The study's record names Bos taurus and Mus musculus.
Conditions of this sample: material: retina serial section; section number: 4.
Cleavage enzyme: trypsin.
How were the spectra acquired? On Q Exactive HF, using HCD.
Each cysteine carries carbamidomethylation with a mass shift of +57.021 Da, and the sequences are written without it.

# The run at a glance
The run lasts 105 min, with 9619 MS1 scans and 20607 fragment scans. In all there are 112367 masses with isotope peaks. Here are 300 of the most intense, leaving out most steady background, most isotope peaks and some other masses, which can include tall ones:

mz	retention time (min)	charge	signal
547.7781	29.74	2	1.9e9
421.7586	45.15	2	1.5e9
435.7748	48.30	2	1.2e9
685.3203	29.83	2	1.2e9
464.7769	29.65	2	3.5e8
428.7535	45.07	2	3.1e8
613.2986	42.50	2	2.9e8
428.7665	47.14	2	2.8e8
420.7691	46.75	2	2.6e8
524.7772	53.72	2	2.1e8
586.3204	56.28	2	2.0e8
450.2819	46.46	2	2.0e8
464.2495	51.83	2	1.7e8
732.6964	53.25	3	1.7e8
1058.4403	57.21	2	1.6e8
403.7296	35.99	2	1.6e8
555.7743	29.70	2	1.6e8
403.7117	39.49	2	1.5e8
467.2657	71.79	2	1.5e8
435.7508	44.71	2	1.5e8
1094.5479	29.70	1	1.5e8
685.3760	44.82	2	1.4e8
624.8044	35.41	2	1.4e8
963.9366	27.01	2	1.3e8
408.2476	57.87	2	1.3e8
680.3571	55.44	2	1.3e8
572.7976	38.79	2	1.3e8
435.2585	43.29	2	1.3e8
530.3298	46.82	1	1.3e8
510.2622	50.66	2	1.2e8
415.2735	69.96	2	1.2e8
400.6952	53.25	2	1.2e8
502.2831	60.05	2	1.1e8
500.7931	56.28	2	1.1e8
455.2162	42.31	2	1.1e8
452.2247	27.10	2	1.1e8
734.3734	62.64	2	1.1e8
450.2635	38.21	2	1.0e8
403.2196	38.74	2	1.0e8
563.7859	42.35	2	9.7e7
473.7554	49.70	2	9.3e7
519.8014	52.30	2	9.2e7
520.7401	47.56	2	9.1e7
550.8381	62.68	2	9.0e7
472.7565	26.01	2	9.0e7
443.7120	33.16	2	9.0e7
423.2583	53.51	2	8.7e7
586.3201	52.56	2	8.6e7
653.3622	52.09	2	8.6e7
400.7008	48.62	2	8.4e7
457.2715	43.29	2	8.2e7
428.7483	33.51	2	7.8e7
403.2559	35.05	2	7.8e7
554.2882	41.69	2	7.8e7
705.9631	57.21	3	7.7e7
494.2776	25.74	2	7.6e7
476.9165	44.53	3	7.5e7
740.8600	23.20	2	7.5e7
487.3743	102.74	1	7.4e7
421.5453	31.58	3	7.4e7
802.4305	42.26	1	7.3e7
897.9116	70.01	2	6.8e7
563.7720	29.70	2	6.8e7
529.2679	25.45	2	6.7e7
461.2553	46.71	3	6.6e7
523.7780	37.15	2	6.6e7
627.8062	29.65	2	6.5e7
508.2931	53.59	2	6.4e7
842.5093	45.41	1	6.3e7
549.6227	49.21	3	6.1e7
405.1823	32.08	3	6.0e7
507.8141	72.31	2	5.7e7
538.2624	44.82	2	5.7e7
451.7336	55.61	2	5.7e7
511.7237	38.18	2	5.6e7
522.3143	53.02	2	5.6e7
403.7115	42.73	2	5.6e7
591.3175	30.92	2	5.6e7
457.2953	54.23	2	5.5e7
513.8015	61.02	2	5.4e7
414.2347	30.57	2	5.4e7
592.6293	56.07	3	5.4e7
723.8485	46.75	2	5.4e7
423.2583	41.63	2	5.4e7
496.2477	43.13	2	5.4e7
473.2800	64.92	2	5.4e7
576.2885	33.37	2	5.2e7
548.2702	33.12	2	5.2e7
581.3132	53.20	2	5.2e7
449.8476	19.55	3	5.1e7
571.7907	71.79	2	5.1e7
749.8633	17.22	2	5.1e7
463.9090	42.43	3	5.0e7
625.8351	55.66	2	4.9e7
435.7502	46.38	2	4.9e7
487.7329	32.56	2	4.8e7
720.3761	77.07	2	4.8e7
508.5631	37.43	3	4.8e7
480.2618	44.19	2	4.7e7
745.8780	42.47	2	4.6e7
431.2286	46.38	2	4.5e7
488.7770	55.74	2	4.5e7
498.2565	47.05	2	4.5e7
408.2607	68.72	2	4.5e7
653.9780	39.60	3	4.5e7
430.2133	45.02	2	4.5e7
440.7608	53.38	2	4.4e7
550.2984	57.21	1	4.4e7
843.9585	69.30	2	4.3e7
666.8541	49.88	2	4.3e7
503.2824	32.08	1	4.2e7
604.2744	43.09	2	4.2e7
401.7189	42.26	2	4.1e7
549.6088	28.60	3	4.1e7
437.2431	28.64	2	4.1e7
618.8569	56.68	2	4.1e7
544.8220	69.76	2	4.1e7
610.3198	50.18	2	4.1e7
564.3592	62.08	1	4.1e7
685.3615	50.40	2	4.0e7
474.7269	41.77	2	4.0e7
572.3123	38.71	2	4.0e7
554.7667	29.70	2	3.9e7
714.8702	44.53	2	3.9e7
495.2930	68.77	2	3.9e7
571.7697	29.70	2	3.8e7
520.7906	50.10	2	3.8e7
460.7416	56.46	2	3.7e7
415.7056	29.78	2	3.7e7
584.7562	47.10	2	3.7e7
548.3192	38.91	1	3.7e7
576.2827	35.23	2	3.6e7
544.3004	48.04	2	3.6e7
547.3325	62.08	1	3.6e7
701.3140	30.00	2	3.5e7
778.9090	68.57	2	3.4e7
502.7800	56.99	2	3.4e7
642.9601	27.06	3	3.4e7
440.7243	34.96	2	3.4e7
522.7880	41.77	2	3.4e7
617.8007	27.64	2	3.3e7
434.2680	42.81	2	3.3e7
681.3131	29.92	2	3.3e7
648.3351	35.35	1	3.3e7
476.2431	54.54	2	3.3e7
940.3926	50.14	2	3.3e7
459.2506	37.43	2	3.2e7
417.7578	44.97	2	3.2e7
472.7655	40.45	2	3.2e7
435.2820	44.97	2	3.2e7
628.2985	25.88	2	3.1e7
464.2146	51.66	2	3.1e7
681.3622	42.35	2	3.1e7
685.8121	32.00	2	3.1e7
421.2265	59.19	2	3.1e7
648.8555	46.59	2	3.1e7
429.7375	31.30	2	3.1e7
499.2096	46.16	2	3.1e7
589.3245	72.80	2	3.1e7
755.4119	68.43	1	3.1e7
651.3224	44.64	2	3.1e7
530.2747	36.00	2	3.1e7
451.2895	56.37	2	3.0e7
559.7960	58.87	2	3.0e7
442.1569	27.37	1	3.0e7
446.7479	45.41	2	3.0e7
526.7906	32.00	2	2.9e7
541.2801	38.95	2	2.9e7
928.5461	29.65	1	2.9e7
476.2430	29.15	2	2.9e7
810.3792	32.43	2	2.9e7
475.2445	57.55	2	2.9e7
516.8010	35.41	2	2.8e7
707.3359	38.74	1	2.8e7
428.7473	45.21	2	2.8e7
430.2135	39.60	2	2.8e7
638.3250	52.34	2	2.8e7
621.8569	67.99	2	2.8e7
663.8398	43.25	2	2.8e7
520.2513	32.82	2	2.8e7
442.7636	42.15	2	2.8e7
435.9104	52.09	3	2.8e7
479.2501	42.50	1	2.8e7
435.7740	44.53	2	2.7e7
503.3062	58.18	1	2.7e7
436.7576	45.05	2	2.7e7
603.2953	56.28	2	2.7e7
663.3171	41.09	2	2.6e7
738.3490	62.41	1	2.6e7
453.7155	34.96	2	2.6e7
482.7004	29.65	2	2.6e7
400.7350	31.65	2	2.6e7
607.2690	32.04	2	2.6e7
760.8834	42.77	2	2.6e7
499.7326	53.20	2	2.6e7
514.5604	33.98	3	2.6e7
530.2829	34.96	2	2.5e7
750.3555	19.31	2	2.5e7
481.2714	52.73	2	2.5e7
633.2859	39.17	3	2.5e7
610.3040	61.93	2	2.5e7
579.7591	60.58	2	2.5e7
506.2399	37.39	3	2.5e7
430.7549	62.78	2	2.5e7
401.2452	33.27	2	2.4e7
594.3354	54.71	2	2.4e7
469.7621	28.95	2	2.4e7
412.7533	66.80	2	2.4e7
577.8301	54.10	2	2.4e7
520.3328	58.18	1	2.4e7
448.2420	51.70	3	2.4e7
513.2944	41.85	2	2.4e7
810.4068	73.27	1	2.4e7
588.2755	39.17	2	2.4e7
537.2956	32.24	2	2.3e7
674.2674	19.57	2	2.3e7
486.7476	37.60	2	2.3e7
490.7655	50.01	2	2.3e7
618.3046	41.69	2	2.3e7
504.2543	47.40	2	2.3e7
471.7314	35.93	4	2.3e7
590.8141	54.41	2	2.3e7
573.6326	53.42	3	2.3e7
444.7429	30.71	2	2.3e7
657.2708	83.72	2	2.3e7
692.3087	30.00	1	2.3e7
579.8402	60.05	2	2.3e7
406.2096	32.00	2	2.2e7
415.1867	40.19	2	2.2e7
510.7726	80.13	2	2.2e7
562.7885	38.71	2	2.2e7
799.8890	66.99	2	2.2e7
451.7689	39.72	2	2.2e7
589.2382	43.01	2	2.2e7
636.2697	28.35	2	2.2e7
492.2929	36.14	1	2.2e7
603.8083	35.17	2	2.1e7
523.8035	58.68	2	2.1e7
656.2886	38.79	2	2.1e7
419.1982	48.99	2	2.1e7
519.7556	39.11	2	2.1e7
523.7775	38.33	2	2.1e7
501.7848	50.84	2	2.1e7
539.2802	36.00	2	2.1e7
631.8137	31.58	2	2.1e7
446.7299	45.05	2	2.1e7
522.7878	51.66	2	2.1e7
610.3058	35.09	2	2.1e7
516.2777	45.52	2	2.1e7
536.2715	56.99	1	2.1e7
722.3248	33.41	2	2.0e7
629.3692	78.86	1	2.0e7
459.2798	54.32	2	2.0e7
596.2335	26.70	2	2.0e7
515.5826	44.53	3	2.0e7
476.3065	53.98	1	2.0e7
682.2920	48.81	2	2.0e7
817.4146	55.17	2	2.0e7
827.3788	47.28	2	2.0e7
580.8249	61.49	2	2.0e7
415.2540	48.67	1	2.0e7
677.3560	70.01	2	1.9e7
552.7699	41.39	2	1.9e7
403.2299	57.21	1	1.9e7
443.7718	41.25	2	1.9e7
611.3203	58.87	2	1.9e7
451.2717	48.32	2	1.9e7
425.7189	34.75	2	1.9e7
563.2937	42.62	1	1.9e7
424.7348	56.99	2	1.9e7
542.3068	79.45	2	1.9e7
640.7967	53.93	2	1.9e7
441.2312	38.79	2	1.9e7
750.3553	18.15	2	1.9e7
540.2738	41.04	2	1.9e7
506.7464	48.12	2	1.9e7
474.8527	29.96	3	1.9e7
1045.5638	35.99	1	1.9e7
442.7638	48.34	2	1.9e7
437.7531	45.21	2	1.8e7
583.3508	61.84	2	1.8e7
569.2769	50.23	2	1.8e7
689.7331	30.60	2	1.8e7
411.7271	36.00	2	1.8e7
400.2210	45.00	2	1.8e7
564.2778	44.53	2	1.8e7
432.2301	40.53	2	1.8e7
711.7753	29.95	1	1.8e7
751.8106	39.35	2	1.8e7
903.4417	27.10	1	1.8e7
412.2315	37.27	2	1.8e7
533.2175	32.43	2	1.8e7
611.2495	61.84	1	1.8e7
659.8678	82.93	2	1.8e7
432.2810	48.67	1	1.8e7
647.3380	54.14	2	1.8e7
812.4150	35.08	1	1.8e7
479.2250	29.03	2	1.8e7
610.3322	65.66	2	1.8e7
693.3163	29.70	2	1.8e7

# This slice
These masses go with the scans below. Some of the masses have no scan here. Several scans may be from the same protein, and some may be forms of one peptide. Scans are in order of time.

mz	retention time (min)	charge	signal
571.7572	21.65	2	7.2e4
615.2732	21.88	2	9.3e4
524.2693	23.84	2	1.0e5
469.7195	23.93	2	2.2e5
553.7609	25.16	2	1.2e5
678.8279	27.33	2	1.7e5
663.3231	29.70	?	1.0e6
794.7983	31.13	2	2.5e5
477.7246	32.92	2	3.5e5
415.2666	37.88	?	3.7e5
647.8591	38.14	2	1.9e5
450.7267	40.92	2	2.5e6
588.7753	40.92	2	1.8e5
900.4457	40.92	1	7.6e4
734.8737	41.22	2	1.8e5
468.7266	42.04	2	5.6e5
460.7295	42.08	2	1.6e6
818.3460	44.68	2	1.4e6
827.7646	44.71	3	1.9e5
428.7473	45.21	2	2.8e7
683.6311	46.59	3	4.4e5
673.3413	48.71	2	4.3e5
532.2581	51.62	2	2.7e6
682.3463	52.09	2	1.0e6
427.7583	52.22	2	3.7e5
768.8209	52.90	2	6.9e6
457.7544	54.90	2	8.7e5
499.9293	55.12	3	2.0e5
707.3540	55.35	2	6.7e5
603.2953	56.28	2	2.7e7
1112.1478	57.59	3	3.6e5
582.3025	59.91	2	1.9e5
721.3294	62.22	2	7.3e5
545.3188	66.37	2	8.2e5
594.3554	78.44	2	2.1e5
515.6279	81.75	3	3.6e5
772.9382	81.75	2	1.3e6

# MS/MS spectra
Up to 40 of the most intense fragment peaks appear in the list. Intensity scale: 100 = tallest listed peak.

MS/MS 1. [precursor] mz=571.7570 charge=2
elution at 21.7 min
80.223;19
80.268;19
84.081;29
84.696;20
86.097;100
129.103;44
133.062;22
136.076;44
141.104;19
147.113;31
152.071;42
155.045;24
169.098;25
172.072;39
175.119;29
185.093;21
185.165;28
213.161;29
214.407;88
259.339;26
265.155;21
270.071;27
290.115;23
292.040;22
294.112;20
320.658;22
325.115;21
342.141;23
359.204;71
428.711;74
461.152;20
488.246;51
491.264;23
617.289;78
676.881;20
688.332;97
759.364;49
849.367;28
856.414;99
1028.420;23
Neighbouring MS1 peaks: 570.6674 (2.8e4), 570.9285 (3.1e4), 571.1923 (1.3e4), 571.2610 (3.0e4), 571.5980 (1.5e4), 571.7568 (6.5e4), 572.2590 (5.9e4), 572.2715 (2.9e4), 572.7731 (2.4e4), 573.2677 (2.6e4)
Peptide matches:
- GNDPAAEEPSR, probability 99%
Protein: Microtubule-associated protein 1B (Map1b, P14873)
What each peak is:
internal PA-CO 141.104
b2-NH3 155.045
internal PA 169.098
b2 172.072
y1 175.119
internal PS 185.093
b3-NH3 270.071
y3 359.204
y8^2+ 428.711
y4 488.246
y5 617.289
y6 688.332
y7 759.364
y8 856.414

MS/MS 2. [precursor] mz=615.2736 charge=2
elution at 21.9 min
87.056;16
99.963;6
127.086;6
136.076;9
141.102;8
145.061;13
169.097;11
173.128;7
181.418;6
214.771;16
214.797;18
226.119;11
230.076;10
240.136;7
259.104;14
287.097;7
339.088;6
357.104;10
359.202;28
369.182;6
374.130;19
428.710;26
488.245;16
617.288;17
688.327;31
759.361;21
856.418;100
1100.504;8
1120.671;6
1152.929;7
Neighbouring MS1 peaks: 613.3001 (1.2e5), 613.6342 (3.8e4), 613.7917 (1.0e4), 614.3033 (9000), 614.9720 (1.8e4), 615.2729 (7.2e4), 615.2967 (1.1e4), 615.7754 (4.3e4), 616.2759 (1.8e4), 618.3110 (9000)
Relative to scan 1, this peptide measures about 87.03 Da heavier. Shared peaks include that scan's y3, y4, y5, y6, y7, y8 and y8^2+. Shifted by that mass: that scan's b2 to 259.104 (b3 here).
Peptide matches:
- SGNDPAAEEPSR, probability 99%
Protein: Microtubule-associated protein 1B (Map1b, P14873)
What each peak is:
immonium N 87.056
internal PA-CO 141.102
b2 145.061
internal PA 169.097
internal ND 230.076
b3 259.104
internal GND 287.097
b4-NH3 357.104
y3 359.202
b4 374.130
y8^2+ 428.710
y4 488.245
y5 617.288
y6 688.327
y7 759.361
y8 856.418

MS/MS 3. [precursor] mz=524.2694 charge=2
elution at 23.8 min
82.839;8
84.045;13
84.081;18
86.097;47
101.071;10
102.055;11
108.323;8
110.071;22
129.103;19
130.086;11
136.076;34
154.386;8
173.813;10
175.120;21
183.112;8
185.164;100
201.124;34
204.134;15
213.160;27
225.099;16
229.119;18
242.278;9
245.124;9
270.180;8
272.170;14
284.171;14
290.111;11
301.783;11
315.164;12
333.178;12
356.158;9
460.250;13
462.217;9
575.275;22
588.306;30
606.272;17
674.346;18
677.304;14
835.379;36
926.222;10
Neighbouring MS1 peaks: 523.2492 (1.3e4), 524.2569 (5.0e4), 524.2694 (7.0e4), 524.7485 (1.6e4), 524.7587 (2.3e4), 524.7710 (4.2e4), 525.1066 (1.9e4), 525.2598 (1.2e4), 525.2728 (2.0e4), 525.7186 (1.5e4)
Peptide matches:
- VLGTAGSEEGK, probability 99%
Protein: Quinone oxidoreductase (Cryz, P47199)
What each peak is:
immonium E-H2O 84.045
immonium K-NH3 84.081
immonium L/I 86.097
immonium E 102.055
y1-H2O 129.103
y1-NH3 130.086
a2 185.164
y2 204.134
b2 213.160
b3 270.180
y3-H2O 315.164
y3 333.178
y4 462.217
y6 606.272
y7 677.304
y9 835.379

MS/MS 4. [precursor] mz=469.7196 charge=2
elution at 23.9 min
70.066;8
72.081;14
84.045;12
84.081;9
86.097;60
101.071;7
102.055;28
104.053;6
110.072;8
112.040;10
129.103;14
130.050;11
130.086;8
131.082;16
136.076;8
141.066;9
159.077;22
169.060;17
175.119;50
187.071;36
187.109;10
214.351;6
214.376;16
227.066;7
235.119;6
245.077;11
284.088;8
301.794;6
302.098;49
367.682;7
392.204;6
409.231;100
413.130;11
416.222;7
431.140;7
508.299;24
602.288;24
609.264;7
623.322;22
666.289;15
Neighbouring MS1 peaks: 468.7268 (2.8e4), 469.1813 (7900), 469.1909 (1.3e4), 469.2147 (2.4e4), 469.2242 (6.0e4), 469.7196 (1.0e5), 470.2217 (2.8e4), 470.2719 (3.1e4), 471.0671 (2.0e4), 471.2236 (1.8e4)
Peptide matches:
- [Acetyl]-SGEDVPHR, probability 99%
Protein: 26S proteasome non-ATPase regulatory subunit 9 (Psmd9, Q9CR00)
What each peak is:
immonium P 70.066
immonium V 72.081
immonium E-H2O 84.045
a1 102.055
immonium H 110.072
b1 130.050
a2 159.077
b2-H2O 169.060
y1 175.119
b2 187.071
internal ED-H2O 227.066
internal PH 235.119
internal ED 245.077
internal GED-H2O 284.088
internal GED 302.098
y6-H2O^2+ 367.682
y3-NH3 392.204
y3 409.231
b4-H2O 413.130
b4 431.140
y4 508.299
y5 623.322

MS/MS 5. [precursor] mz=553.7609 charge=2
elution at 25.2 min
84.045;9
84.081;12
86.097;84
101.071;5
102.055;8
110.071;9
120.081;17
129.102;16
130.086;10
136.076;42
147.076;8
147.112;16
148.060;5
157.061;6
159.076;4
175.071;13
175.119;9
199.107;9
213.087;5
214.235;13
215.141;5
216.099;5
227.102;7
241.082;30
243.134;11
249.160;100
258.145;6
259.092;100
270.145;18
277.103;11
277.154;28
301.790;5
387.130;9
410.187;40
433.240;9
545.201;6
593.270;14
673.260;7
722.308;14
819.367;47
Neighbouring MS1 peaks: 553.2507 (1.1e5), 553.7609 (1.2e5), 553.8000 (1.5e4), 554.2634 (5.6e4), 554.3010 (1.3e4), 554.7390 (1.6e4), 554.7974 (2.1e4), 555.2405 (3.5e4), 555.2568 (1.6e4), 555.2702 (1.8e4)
Peptide matches:
- SSLPECSAQK, probability 99%
Protein: a variant or close relative of Apoptotic chromatin condensation inducer in the nucleus (Acin1, Q9JIX8)
What each peak is:
immonium E-H2O 84.045
immonium K-NH3 84.081
immonium L/I 86.097
immonium Q 101.071
immonium E 102.055
y1-H2O 129.102
y1-NH3 130.086
a2 147.076
y1 147.112
b2-H2O 157.061
b2 175.071
y2-NH3 258.145
b3-H2O 270.145
internal PEC 387.130
y7^2+ 410.187
y4 433.240
internal PECSA 545.201
y5 593.270
internal PECSAQ 673.260
y6 722.308
y7 819.367

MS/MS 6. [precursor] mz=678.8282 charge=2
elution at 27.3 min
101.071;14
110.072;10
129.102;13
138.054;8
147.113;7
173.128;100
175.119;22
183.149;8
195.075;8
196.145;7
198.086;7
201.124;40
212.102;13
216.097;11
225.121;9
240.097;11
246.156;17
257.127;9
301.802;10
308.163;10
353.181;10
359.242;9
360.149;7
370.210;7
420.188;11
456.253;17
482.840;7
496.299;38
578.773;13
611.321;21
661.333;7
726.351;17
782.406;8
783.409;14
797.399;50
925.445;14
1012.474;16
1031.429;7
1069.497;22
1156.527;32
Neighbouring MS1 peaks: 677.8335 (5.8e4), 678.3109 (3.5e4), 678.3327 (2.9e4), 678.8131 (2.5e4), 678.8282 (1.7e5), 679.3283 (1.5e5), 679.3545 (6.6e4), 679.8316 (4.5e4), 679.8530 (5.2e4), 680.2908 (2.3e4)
Peptide matches:
- SLSGSQADDHIAR, probability 99%
Protein: Dihydropyrimidinase-related protein 4 (Dpysl4, O35098)
What each peak is:
immonium Q 101.071
immonium H 110.072
a2 173.128
y1 175.119
internal SQ-H2O 198.086
b2 201.124
internal SQ 216.097
y2 246.156
y3 359.242
internal SGSQ 360.149
y4 496.299
y11^2+ 578.773
y5 611.321
y6 726.351
y7 797.399
y8 925.445
y9 1012.474
y10 1069.497
y11 1156.527

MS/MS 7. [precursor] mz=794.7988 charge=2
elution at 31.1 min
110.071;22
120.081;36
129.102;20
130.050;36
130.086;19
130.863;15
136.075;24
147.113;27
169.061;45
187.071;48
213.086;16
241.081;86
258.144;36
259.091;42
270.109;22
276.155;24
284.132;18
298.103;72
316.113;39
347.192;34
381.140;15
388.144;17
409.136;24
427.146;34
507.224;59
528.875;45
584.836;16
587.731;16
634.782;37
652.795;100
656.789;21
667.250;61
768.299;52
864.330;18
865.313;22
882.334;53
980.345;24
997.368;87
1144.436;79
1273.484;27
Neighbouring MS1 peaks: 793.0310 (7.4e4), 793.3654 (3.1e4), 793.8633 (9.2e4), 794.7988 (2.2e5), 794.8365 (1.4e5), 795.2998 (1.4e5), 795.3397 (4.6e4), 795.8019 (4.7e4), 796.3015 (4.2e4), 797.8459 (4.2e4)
Peptide matches:
- EGEEFDNTCCAEK, probability 99%
Protein: Potassium voltage-gated channel subfamily B member 1 (Kcnb1, Q03717)
What each peak is:
immonium F 120.081
y1-H2O 129.102
y1-NH3 130.086
y1 147.113
b2-H2O 169.061
b2 187.071
internal EE-H2O 241.081
y2-H2O 258.144
internal EE 259.091
y2 276.155
b3-H2O 298.103
b3 316.113
y3 347.192
b4-H2O 427.146
y4 507.224
y5 667.250
y6 768.299
y7-H2O 864.330
y7-NH3 865.313
y7 882.334
y8-NH3 980.345
y8 997.368
y9 1144.436
y10 1273.484

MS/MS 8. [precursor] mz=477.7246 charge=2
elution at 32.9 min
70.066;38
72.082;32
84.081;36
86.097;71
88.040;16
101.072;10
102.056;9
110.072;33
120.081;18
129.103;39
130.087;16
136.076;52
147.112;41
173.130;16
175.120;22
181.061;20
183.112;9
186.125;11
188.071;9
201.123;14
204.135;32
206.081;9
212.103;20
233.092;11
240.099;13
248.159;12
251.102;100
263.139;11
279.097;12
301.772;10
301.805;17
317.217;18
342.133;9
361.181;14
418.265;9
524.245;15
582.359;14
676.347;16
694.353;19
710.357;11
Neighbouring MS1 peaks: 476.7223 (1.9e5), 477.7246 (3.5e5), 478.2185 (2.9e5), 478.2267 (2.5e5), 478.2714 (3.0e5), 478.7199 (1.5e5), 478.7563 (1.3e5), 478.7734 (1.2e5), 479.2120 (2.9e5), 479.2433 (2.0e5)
Peptide matches:
- DYEETIGK, probability 99%
Protein: Alpha-aminoadipic semialdehyde dehydrogenase (Aldh7a1, Q9DBF1)
What each peak is:
immonium K-NH3 84.081
immonium L/I 86.097
a1 88.040
immonium E 102.056
y1-H2O 129.103
y1-NH3 130.087
immonium Y 136.076
y1 147.112
y2-H2O 186.125
y4-NH3^2+ 201.123
y2 204.135
a2 251.102
b2 279.097
y3 317.217
y4 418.265
y6 676.347

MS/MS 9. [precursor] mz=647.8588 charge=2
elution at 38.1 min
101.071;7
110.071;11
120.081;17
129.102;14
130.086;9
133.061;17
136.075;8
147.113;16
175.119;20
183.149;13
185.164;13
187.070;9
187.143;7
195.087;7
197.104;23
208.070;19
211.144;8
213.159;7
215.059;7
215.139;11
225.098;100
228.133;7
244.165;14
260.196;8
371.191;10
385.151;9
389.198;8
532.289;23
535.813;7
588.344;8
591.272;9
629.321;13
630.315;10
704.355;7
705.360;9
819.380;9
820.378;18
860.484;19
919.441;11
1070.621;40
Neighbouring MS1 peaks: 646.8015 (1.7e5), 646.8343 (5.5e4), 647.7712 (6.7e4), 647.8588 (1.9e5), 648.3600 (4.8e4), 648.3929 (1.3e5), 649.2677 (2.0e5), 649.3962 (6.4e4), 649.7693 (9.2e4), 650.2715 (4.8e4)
Peptide matches:
- SHPLSASQIQVK, probability 70%
Protein: Spectrin alpha chain, non-erythrocytic 1 (Sptan1, P16546), if the peptide is right
What each peak is:
immonium Q 101.071
immonium H 110.071
y1-H2O 129.102
y1-NH3 130.086
y1 147.113
a2 197.104
b2 225.098
y10^2+ 535.813
y8 860.484
y10 1070.621

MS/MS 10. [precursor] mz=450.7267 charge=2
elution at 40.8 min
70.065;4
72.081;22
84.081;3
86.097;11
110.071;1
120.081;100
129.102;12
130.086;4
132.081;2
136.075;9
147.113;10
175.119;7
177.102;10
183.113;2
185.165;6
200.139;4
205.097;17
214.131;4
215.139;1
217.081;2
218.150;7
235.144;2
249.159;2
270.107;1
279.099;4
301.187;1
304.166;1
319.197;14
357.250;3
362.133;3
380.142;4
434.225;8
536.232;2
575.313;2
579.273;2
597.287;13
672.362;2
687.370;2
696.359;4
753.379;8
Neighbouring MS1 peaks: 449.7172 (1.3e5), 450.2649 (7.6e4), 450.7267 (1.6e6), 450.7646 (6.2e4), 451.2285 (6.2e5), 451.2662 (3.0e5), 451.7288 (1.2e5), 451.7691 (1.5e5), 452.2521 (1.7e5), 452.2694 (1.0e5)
Peptide matches:
- FGVYDTAK, probability 99%
Protein: ADP/ATP translocase 1 (Slc25a4, P48962)
What each peak is:
immonium V 72.081
immonium K-NH3 84.081
immonium F 120.081
y1-H2O 129.102
y1-NH3 130.086
immonium Y 136.075
y1 147.113
a2 177.102
y2-H2O 200.139
b2 205.097
internal DT 217.081
y2 218.150
internal YD 279.099
y3-H2O 301.187
b3 304.166
y3 319.197
internal YDT-H2O 362.133
internal YDT 380.142
y4 434.225
y5-H2O 579.273
y5 597.287
y6 696.359
y7 753.379

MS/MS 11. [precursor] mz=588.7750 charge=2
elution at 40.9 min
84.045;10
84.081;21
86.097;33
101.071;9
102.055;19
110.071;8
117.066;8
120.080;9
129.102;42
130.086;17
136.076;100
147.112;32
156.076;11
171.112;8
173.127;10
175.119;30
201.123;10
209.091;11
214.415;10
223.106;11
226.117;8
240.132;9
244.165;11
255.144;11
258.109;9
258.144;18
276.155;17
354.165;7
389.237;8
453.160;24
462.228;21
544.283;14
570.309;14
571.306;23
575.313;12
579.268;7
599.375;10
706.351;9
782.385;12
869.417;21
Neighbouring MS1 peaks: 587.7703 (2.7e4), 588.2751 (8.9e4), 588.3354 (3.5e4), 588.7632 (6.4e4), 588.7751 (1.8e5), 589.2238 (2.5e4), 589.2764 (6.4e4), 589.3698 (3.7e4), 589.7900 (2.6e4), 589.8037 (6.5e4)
Peptide matches:
- SGYSYETIEK, probability 99%
Protein: Microtubule-associated protein 1B (Map1b, P14873)
What each peak is:
immonium E-H2O 84.045
immonium K-NH3 84.081
immonium L/I 86.097
immonium E 102.055
a2 117.066
y1-H2O 129.102
y1-NH3 130.086
immonium Y 136.076
y1 147.112
y2-H2O 258.144
y2 276.155
y3 389.237
y6 782.385
y7 869.417

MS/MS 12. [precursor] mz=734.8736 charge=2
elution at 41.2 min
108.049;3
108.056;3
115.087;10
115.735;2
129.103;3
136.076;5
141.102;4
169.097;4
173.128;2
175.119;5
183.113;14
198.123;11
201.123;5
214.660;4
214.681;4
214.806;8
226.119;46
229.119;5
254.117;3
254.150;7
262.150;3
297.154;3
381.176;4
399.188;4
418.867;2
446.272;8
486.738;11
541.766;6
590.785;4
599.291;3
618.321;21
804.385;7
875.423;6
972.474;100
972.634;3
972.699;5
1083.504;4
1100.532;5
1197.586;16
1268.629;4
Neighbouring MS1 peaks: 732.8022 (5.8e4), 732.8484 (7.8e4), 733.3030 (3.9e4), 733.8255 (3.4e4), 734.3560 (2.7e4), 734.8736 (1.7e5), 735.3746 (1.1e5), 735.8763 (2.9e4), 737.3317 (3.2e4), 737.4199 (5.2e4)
Peptide matches:
- VTAPQPAAN[Deamidated]GDLASR, probability 98%
Protein: Calcium-transporting ATPase type 2C member 1 (Atp2c1, Q80XR2)
What each peak is:
internal AP-CO 141.102
internal AP 169.097
a2 173.128
y1 175.119
b2-H2O 183.113
internal PQ-CO 198.123
b2 201.123
internal PQ 226.119
internal DL 229.119
b3-H2O 254.150
y2 262.150
internal APQ 297.154
y4 446.272
y10^2+ 486.738
y11-H2O^2+ 541.766
y12-NH3^2+ 590.785
y12^2+ 599.291
y6 618.321
y8 804.385
y9 875.423
y10 972.474
y11-NH3 1083.504
y11 1100.532
y12 1197.586
y13 1268.629

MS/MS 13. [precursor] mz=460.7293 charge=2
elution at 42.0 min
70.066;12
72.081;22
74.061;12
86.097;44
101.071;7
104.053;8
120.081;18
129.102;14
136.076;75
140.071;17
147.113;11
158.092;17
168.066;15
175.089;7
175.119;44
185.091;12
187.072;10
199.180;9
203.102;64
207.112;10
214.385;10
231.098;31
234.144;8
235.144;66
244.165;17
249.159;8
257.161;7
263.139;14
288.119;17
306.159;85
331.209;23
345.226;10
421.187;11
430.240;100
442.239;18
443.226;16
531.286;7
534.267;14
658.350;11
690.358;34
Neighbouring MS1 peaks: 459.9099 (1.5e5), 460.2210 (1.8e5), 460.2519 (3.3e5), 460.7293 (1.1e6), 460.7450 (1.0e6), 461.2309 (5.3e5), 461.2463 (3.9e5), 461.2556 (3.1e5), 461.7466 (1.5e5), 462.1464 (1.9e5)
Peptide matches:
- TEGVIDMR, probability 99%
Protein: Potassium voltage-gated channel subfamily B member 1 (Kcnb1, Q03717)
What each peak is:
immonium V 72.081
a1 74.061
immonium L/I 86.097
immonium M 104.053
y1-NH3 158.092
y1 175.119
internal EG 187.072
a2 203.102
b2 231.098
b3 288.119
y2 306.159
y3 421.187
y4 534.267
y6 690.358

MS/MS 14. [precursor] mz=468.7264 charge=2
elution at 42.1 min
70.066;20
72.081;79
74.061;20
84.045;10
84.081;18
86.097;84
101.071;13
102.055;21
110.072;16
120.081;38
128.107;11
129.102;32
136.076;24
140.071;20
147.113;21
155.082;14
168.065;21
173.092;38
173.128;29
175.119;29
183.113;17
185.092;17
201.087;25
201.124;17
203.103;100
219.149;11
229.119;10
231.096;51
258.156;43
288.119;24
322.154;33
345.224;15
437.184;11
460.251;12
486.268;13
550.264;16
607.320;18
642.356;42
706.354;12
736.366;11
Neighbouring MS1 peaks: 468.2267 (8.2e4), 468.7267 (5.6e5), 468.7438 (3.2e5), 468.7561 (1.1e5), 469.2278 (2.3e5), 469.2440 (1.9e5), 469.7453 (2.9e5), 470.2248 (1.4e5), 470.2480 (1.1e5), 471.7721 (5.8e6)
Relative to scan 13, this peptide measures about 15.99 Da heavier. Recurring here: that scan's b2, b3 and y1. Moved by the same mass: scan 13's y2 to 322.154, y3 to 437.184, y4 to 550.264, y6 to 706.354.
Peptide matches:
- TEGVIDM[Oxidation]R, probability 99%
Protein: Potassium voltage-gated channel subfamily B member 1 (Kcnb1, Q03717)
What each peak is:
immonium V 72.081
a1 74.061
immonium E-H2O 84.045
immonium L/I 86.097
immonium E 102.055
y1 175.119
internal ID-CO 201.124
a2 203.103
internal ID 229.119
b2 231.096
y2-CH4SO 258.156
b3 288.119
y2 322.154
y3 437.184
y4-CH4SO 486.268
y4 550.264
y6-CH4SO 642.356
y6 706.354

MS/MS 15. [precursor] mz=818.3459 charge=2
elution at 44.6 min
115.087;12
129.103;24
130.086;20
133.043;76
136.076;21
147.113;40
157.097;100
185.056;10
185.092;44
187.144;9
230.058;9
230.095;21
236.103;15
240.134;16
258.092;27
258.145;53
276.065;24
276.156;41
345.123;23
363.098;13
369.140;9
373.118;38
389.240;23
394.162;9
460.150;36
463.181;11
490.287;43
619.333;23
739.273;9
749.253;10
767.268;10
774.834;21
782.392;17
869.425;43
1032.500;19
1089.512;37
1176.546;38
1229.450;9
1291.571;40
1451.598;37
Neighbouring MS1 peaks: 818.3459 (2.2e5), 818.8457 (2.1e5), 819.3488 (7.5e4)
Against scan 11, this peptide measures about 459.14 Da heavier. Recurring here: that scan's y1, y2, y3, y6 and y7.
Peptide matches:
- SPCDSGYSYETIEK, probability 99%
Protein: Microtubule-associated protein 1B (Map1b, P14873)
What each peak is:
y1-H2O 129.103
y1-NH3 130.086
immonium C(cam) 133.043
immonium Y 136.076
y1 147.113
a2 157.097
b2 185.092
internal PC-CO 230.095
internal PC 258.092
y2-H2O 258.145
internal CD 276.065
y2 276.156
b3 345.123
internal CDS 363.098
internal PCD 373.118
y3 389.240
internal YET 394.162
b4 460.150
y4 490.287
y5 619.333
a7 739.273
b7-H2O 749.253
b7 767.268
y13^2+ 774.834
y6 782.392
y7 869.425
y8 1032.500
y9 1089.512
y10 1176.546
b11-H2O 1229.450
y11 1291.571
y12 1451.598

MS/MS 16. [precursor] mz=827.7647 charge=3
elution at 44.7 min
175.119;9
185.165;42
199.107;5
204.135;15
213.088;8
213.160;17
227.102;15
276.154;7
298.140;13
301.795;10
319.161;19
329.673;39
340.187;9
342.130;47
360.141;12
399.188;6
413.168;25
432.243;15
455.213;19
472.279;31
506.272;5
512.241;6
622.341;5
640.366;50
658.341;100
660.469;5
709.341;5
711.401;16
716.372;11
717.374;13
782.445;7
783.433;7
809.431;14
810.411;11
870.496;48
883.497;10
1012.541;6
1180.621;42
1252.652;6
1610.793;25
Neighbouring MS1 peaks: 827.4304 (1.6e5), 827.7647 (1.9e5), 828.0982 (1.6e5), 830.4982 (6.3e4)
Peptide matches: no confident match

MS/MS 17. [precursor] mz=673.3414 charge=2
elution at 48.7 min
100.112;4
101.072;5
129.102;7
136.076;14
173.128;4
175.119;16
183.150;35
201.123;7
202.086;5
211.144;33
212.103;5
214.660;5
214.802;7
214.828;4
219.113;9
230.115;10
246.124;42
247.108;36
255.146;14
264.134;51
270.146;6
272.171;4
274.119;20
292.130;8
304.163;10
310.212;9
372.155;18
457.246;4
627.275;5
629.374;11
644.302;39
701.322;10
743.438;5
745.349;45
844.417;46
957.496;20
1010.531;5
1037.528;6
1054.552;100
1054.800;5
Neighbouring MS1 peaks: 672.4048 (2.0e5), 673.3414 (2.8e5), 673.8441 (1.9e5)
Peptide matches:
- QYPLVTPNEER, probability 99%
Protein: Coatomer subunit beta' (Copb2, O55029)
What each peak is:
a1 101.072
immonium Y 136.076
internal VT-CO 173.128
y1 175.119
internal PL-CO 183.150
internal VT 201.123
internal PL 211.144
internal PN 212.103
a2 264.134
b2-H2O 274.119
b2 292.130
y2 304.163
internal PLV 310.212
b3-NH3 372.155
y5-NH3 627.275
y5 644.302
y6 745.349
y7 844.417
y8 957.496
y9-NH3 1037.528
y9 1054.552

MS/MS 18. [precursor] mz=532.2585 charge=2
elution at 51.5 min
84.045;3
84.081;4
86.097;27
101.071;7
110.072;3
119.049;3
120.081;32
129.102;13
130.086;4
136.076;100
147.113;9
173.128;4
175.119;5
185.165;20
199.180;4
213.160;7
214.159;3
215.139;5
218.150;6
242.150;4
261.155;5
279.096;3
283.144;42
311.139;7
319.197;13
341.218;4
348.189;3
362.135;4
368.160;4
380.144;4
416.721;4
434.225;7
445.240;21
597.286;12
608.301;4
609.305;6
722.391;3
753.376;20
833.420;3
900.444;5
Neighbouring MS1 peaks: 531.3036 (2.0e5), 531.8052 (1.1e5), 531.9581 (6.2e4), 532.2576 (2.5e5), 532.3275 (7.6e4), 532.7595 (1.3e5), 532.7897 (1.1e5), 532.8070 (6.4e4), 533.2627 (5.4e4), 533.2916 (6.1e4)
Compared with scan 10, the neutral mass is about 163.06 Da heavier. Shared peaks include scan 10's y1, y2, y3, y4, y5 and y7. Shifted by that mass: that scan's b2 to 368.160 (b3 here).
Peptide matches:
- YFGVYDTAK, probability 99%
Protein: ADP/ATP translocase 1 (Slc25a4, P48962)
What each peak is:
immonium K-NH3 84.081
immonium F 120.081
y1-H2O 129.102
y1-NH3 130.086
immonium Y 136.076
y1 147.113
y2 218.150
internal YD 279.096
a2 283.144
b2 311.139
y3 319.197
internal YDT-H2O 362.135
b3 368.160
internal YDT 380.144
y4 434.225
y5 597.286
y7 753.376
y8 900.444

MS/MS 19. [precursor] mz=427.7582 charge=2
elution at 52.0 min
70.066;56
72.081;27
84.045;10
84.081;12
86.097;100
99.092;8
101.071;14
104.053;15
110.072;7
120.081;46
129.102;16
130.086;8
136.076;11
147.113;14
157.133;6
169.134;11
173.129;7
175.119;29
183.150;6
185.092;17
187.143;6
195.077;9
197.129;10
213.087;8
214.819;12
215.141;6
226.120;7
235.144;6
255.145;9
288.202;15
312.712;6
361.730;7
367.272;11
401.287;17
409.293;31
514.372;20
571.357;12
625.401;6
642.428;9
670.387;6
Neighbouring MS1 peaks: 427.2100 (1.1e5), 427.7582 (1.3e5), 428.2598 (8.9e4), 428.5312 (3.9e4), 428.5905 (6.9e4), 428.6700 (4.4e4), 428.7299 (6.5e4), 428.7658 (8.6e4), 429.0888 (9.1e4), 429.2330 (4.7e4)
Peptide matches:
- DPQIILR, probability 50%
- DPQLLLR, probability 50%
I/L variants: identical fragment masses.
Protein: Endoplasmic reticulum transmembrane helix translocase (ATP13A1, F1MYA8, Bos taurus)
What each peak is for the first candidate:
immonium P 70.066
immonium Q-NH3 84.045
immonium L/I 86.097
immonium Q 101.071
y1 175.119
a2 185.092
b2-H2O 195.077
b2 213.087
internal PQ 226.120
y2 288.202
y6-NH3^2+ 361.730
y3 401.287
y4 514.372
y5-NH3 625.401
y5 642.428

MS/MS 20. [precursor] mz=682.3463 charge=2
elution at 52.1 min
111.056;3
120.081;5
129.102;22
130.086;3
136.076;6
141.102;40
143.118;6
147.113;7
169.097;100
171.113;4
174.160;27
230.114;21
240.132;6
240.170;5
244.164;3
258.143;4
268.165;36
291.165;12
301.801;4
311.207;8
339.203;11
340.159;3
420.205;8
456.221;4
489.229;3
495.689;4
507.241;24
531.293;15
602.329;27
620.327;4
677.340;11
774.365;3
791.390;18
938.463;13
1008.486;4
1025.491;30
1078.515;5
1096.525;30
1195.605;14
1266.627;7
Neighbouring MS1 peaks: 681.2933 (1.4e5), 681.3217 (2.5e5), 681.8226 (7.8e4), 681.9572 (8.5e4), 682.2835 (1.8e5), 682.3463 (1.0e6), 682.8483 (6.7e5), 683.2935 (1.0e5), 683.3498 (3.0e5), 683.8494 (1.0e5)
Peptide matches:
- PAVASFNGLSEGSK, probability 99%
Protein: Microtubule-associated protein 1B (Map1b, P14873)
What each peak is:
immonium F 120.081
y1-H2O 129.102
y1-NH3 130.086
a2 141.102
internal AV-CO 143.118
y1 147.113
b2 169.097
internal AV 171.113
internal VAS-H2O 240.132
a3 240.170
internal VAS 258.143
b3 268.165
y3 291.165
a4 311.207
b4 339.203
y4 420.205
y5-H2O 489.229
y5 507.241
y6 620.327
y7 677.340
y8-NH3 774.365
y8 791.390
y9 938.463
y10 1025.491
y11-H2O 1078.515
y11 1096.525
y12 1195.605
y13 1266.627

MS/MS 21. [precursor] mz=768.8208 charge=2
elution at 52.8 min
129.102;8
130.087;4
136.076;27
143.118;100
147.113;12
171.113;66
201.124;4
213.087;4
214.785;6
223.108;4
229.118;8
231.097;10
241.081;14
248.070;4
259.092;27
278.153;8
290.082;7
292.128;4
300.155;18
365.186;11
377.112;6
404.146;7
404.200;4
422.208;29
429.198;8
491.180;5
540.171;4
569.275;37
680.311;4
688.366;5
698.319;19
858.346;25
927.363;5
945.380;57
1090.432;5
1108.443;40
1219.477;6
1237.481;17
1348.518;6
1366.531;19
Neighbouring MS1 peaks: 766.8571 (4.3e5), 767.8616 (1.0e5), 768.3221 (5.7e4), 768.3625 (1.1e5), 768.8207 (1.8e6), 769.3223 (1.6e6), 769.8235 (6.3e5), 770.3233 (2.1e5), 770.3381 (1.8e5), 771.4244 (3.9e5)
Peptide matches: no peptide assigned

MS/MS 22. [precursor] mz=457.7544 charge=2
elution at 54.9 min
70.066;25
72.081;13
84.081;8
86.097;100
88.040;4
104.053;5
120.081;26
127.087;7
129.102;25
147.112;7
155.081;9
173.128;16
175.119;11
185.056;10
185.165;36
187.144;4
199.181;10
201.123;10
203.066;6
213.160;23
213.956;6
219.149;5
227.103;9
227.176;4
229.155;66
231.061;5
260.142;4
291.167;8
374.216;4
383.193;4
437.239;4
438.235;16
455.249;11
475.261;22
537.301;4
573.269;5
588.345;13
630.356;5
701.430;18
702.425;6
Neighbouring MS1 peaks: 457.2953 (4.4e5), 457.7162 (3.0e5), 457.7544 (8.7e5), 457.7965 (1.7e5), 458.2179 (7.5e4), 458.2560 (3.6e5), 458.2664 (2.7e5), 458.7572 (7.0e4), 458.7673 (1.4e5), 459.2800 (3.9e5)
Peptide matches:
- LSMKPEPL, probability 30%
Protein: Microtubule-associated protein 1B (Map1b, P14873), if the peptide is right
What each peak is:
immonium P 70.066
immonium K-NH3 84.081
immonium L/I 86.097
immonium M 104.053
a2 173.128
b2 201.123
internal PE 227.103
y2 229.155
internal MK 260.142
y4-H2O 437.239
y4 455.249

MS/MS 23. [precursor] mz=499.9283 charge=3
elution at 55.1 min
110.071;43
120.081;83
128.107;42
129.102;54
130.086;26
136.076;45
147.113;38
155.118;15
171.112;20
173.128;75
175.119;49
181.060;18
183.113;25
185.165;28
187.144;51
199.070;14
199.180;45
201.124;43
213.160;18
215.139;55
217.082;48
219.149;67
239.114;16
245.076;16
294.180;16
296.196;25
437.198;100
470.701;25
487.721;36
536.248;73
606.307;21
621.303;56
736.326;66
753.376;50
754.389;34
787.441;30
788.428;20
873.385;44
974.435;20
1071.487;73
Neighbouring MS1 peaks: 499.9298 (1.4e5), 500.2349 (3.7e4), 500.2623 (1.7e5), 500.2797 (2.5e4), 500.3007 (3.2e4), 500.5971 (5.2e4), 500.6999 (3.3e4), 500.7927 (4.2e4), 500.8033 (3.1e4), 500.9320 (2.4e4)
Peptide matches:
- VTLIPTHDSEVMR, probability 99%
Protein: Microtubule-associated protein 1B (Map1b, P14873)
What each peak is:
immonium H 110.071
a2 173.128
y1 175.119
b2-H2O 183.113
internal TL-CO 187.144
internal SE-H2O 199.070
b2 201.124
internal TL 215.139
internal SE 217.082
internal TH 239.114
b3-H2O 296.196
y7^2+ 437.198
y8^2+ 487.721
y9^2+ 536.248
y5 621.303
y6 736.326
y7 873.385
y8 974.435
y9 1071.487

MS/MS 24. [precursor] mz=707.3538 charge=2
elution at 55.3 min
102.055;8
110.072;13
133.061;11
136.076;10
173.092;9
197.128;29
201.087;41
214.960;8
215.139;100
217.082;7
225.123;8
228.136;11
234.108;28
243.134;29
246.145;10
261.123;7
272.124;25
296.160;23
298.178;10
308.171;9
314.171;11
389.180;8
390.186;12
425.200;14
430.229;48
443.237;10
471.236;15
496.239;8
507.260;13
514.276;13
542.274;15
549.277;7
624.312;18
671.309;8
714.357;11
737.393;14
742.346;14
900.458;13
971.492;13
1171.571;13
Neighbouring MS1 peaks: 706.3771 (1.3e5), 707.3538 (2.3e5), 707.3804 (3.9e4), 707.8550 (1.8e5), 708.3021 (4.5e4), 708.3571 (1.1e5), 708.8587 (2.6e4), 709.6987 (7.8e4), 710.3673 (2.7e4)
Peptide matches:
- EIAEAYLGHPVTN, probability 99%
Protein: Heat shock 70 kDa protein 1A (Hspa1a, Q61696) (or a close relative)
What each peak is:
a1 102.055
immonium H 110.072
y1 133.061
immonium Y 136.076
internal AE-CO 173.092
internal PV 197.128
internal AE 201.087
a2 215.139
y2-NH3 217.082
b2-H2O 225.123
y2 234.108
b2 243.134
internal AEA 272.124
b3-H2O 296.160
internal PVT 298.178
internal LGH 308.171
b3 314.171
b4-H2O 425.200
y4 430.229
internal YLGH 471.236
b5-H2O 496.239
y5-H2O 549.277
y6 624.312
y7 737.393
y8 900.458
y9 971.492
y11 1171.571

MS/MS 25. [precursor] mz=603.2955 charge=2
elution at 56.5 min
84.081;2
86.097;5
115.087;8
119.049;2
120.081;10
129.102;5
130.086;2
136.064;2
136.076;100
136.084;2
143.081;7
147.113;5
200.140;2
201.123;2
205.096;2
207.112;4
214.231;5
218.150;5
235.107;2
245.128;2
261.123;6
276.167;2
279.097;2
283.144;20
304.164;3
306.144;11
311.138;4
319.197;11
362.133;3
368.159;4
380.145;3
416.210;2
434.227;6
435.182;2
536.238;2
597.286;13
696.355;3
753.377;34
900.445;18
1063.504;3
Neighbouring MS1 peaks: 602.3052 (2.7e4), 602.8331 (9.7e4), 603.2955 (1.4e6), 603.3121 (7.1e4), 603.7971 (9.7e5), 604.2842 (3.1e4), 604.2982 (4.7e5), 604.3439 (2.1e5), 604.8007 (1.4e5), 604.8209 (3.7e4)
Against scan 18, this peptide measures about 142.07 Da heavier. The peaks in common include that scan's y1, y2, y3, y4, y5, y7 and y8.
Peptide matches:
- AAYFGVYDTAK, probability 99%
Protein: ADP/ATP translocase 1 (Slc25a4, P48962)
What each peak is:
immonium K-NH3 84.081
a2 115.087
immonium F 120.081
y1-H2O 129.102
y1-NH3 130.086
immonium Y 136.076
b2 143.081
y1 147.113
y2-H2O 200.140
y2-NH3 201.123
internal FG 205.096
internal AY-CO 207.112
y2 218.150
internal AY 235.107
internal YD 279.097
internal YF-CO 283.144
internal FGV 304.164
b3 306.144
internal YF 311.138
y3 319.197
internal YDT-H2O 362.133
internal YFG 368.159
internal YDT 380.145
y4-H2O 416.210
y4 434.227
y5 597.286
y6 696.355
y7 753.377
y8 900.445
y9 1063.504

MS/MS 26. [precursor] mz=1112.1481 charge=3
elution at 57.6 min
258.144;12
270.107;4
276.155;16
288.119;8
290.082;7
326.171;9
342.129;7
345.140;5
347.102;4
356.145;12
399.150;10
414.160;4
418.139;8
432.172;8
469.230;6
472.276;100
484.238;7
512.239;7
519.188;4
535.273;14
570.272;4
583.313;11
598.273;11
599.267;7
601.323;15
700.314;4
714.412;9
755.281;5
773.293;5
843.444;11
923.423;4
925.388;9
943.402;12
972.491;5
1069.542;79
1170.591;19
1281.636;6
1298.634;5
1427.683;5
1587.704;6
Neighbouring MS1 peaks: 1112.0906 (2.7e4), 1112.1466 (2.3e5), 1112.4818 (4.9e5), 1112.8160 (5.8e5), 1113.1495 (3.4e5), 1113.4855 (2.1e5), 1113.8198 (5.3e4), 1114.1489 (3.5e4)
Peptide matches:
- GSAESPDEGITTTEGEGECEQTPEELEPVEK, probability 99%
Protein: Microtubule-associated protein 1B (Map1b, P14873)
What each peak is:
y2-H2O 258.144
internal SAE-H2O 270.107
y2 276.155
internal SAE 288.119
internal EC 290.082
internal EPV 326.171
internal PDE 342.129
b4 345.140
internal GEC 347.102
internal PEE 356.145
internal PDEG 399.150
b5-H2O 414.160
internal CEQ 418.139
b5 432.172
internal PEEL 469.230
y4 472.276
internal CEQT 519.188
y9^2+ 535.273
y5-H2O 583.313
internal PEELE 598.273
y5 601.323
y6 714.412
b8-H2O 755.281
b8 773.293
y7 843.444
b10-H2O 925.388
b10 943.402
y8 972.491
y9 1069.542
y10 1170.591
y11-NH3 1281.636
y11 1298.634
y12 1427.683
y13 1587.704

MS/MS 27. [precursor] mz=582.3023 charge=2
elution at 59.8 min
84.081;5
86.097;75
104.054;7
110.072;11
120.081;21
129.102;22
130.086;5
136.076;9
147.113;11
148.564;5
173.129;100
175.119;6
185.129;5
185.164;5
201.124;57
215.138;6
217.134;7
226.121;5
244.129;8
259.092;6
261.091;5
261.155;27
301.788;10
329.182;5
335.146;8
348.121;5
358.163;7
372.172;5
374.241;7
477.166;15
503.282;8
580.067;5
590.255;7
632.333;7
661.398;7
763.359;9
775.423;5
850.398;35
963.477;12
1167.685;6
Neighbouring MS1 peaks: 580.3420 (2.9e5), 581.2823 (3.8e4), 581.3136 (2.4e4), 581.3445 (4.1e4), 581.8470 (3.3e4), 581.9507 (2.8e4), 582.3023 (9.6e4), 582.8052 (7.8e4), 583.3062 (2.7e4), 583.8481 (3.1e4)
Peptide matches:
- SLISMEEINK, probability 99%
Protein: Translin-associated protein X (Tsnax, Q9QZE7)
What each peak is:
immonium K-NH3 84.081
immonium L/I 86.097
immonium M 104.054
y1-H2O 129.102
y1-NH3 130.086
y1 147.113
a2 173.129
b2 201.124
y2-NH3 244.129
internal EE 259.092
internal ME 261.091
y2 261.155
internal SME 348.121
y3 374.241
internal SMEE 477.166
y4 503.282
y5 632.333
y6 763.359
y7 850.398
y8 963.477

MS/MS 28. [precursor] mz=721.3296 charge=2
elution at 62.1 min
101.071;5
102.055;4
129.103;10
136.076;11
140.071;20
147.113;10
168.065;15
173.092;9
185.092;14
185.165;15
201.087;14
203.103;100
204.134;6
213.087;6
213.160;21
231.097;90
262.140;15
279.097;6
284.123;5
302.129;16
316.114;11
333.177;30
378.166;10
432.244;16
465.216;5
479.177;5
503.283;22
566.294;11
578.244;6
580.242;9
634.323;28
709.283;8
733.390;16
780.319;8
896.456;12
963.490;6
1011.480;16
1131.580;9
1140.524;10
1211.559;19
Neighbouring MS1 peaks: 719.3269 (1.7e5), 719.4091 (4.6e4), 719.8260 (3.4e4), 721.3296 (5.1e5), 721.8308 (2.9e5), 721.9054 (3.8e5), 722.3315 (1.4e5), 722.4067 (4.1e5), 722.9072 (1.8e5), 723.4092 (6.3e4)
Peptide matches:
- TEAEDYVMAVADK, probability 99%
Protein: Microtubule-associated protein 1B (Map1b, P14873)
What each peak is:
immonium E 102.055
y1-H2O 129.103
immonium Y 136.076
y1 147.113
internal EA-CO 173.092
internal EA 201.087
a2 203.103
b2-H2O 213.087
b2 231.097
y2 262.140
internal DY 279.097
b3-H2O 284.123
internal AED 316.114
y3 333.177
internal DYV 378.166
y4 432.244
internal YVMA 465.216
internal AEDY 479.177
y5 503.283
y6 634.323
y7 733.390
y8 896.456
y9 1011.480
y10 1140.524
y11 1211.559

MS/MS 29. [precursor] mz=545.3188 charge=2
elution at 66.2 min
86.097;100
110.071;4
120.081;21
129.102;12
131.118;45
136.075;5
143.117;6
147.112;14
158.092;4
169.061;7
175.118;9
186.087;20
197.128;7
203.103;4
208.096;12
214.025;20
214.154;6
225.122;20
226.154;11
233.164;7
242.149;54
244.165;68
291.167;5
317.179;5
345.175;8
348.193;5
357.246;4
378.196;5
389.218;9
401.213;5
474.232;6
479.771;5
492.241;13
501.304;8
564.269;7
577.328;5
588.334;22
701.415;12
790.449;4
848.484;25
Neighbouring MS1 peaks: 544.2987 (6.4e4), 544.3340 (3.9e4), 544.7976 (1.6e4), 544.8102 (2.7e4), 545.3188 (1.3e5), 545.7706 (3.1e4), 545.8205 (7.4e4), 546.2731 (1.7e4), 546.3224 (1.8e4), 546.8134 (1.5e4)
Peptide matches:
- LQFISSGLPK, probability 99%
Protein: Aconitate hydratase, mitochondrial (Aco2, Q99KI0)
What each peak is:
immonium L/I 86.097
immonium F 120.081
y1-H2O 129.102
y1 147.112
a2 214.154
b2-NH3 225.122
y2-H2O 226.154
b2 242.149
y2 244.165
internal ISSG 345.175
internal FIS 348.193
y3 357.246
b3 389.218
y9-H2O^2+ 479.771
y5 501.304
y6 588.334
y7 701.415
y8 848.484

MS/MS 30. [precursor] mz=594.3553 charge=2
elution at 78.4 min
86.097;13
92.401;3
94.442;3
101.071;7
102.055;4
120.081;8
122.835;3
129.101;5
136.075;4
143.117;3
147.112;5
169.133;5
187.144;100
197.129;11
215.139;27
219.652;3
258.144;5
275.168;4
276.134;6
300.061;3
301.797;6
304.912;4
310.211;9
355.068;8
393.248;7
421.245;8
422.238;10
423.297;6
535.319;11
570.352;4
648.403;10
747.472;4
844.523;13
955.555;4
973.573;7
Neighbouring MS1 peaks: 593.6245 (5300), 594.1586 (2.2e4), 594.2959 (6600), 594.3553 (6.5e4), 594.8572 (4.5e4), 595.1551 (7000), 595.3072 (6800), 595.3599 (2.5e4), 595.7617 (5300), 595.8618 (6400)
Peptide matches:
- TIEPVILFQK, probability 99%
Protein: Microtubule-associated protein 1B (Map1b, P14873)
What each peak is:
immonium L/I 86.097
immonium Q 101.071
immonium E 102.055
immonium F 120.081
y1-H2O 129.101
y1 147.112
a2 187.144
b2-H2O 197.129
b2 215.139
y2-NH3 258.144
y2 275.168
internal FQ 276.134
internal PVI 310.211
y3 422.238
internal PVIL 423.297
y4 535.319
y5 648.403
y6 747.472
y7 844.523
y8-H2O 955.555
y8 973.573

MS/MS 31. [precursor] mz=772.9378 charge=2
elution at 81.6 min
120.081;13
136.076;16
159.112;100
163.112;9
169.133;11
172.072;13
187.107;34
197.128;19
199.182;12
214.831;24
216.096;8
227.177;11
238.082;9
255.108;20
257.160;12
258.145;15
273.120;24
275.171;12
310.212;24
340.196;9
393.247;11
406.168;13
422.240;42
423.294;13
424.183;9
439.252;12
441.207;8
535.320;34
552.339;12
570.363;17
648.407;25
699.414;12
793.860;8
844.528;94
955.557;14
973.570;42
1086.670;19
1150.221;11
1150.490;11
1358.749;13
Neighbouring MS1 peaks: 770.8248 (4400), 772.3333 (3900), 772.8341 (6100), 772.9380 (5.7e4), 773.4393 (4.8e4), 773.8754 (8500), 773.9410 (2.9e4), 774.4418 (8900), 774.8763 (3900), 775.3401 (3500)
Relative to scan 30, this peptide measures about 357.16 Da heavier. Recurring here: that scan's y2, y3, y4, y5, y7 and y8.
Peptide matches:
- SVGNTIEPVILFQK, probability 99%
Protein: Microtubule-associated protein 1B (Map1b, P14873)
What each peak is:
immonium F 120.081
a2 159.112
internal PV-CO 169.133
internal GN 172.072
b2 187.107
internal PV 197.128
internal IL-CO 199.182
internal NT 216.096
internal IL 227.177
internal GNT-H2O 255.108
y2-H2O 257.160
y2-NH3 258.145
internal GNT 273.120
y2 275.171
internal PVI 310.212
y3 422.240
internal PVIL 423.294
internal IEPV 439.252
b5-H2O 441.207
y4 535.320
internal PVILF 570.363
y5 648.407
y7 844.528
y8-H2O 955.557
y8 973.570

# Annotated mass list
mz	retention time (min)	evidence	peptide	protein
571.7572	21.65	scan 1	GNDPAAEEPSR	Map1b
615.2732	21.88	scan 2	SGNDPAAEEPSR	Map1b
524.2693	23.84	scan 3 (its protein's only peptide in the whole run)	VLGTAGSEEGK	Cryz (rests on one peptide)
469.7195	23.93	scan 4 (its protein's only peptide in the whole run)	[Acetyl]-SGEDVPHR	Psmd9 (rests on one peptide)
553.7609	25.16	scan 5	SSLPECSAQK	a variant or close relative of Acin1
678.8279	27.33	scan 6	SLSGSQADDHIAR	Dpysl4
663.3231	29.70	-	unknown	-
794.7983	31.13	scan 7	EGEEFDNTCCAEK	Kcnb1
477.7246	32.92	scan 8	DYEETIGK	Aldh7a1
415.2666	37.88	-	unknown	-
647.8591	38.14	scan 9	SHPLSASQIQVK (uncertain)	Sptan1, if the peptide is right
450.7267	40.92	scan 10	FGVYDTAK	Slc25a4
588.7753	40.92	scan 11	SGYSYETIEK	Map1b
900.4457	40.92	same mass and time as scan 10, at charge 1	FGVYDTAK	Slc25a4
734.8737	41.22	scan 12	VTAPQPAAN[Deamidated]GDLASR	Atp2c1
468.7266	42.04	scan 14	TEGVIDM[Oxidation]R	Kcnb1
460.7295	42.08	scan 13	TEGVIDMR	Kcnb1
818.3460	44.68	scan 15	SPCDSGYSYETIEK	Map1b
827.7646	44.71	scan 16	unknown	-
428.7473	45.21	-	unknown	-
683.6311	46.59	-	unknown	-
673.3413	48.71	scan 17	QYPLVTPNEER	Copb2
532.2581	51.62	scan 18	YFGVYDTAK	Slc25a4
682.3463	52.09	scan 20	PAVASFNGLSEGSK	Map1b
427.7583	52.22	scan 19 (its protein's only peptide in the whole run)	DPQIILR (I or L uncertain)	ATP13A1 (rests on one peptide)
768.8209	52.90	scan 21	unknown	-
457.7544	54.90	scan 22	LSMKPEPL (only a guess)	Map1b, if the peptide is right
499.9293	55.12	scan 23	VTLIPTHDSEVMR	Map1b
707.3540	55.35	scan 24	EIAEAYLGHPVTN	Hspa1a (or a close relative)
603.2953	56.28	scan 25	AAYFGVYDTAK	Slc25a4
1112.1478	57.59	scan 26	GSAESPDEGITTTEGEGECEQTPEELEPVEK	Map1b
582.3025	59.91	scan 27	SLISMEEINK	Tsnax
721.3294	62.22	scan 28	TEAEDYVMAVADK	Map1b
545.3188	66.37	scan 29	LQFISSGLPK	Aco2
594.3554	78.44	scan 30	TIEPVILFQK	Map1b
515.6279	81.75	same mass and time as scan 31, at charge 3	SVGNTIEPVILFQK	Map1b
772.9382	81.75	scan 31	SVGNTIEPVILFQK	Map1b

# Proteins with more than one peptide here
- Scans 1, 2, 11, 15, 20, 23, 26, 28, 30 and 31: 10 peptides of Microtubule-associated protein 1B (Map1b, P14873). These scans cover residues 401-414, 884-914, 1036-1048, 1174-1187, 1911-1924, 2384-2395 and 2414-2426 of its 2464 residues. Scan 22 may belong here too.
- Scans 7, 13 and 14: 2 peptides of Potassium voltage-gated channel subfamily B member 1 (Kcnb1, Q03717). These scans cover residues 159-171 and 576-583 of its 857 residues.
- Scans 10, 18 and 25: 3 peptides of ADP/ATP translocase 1 (Slc25a4, P48962). These scans cover residues 189-199 of its 298 residues.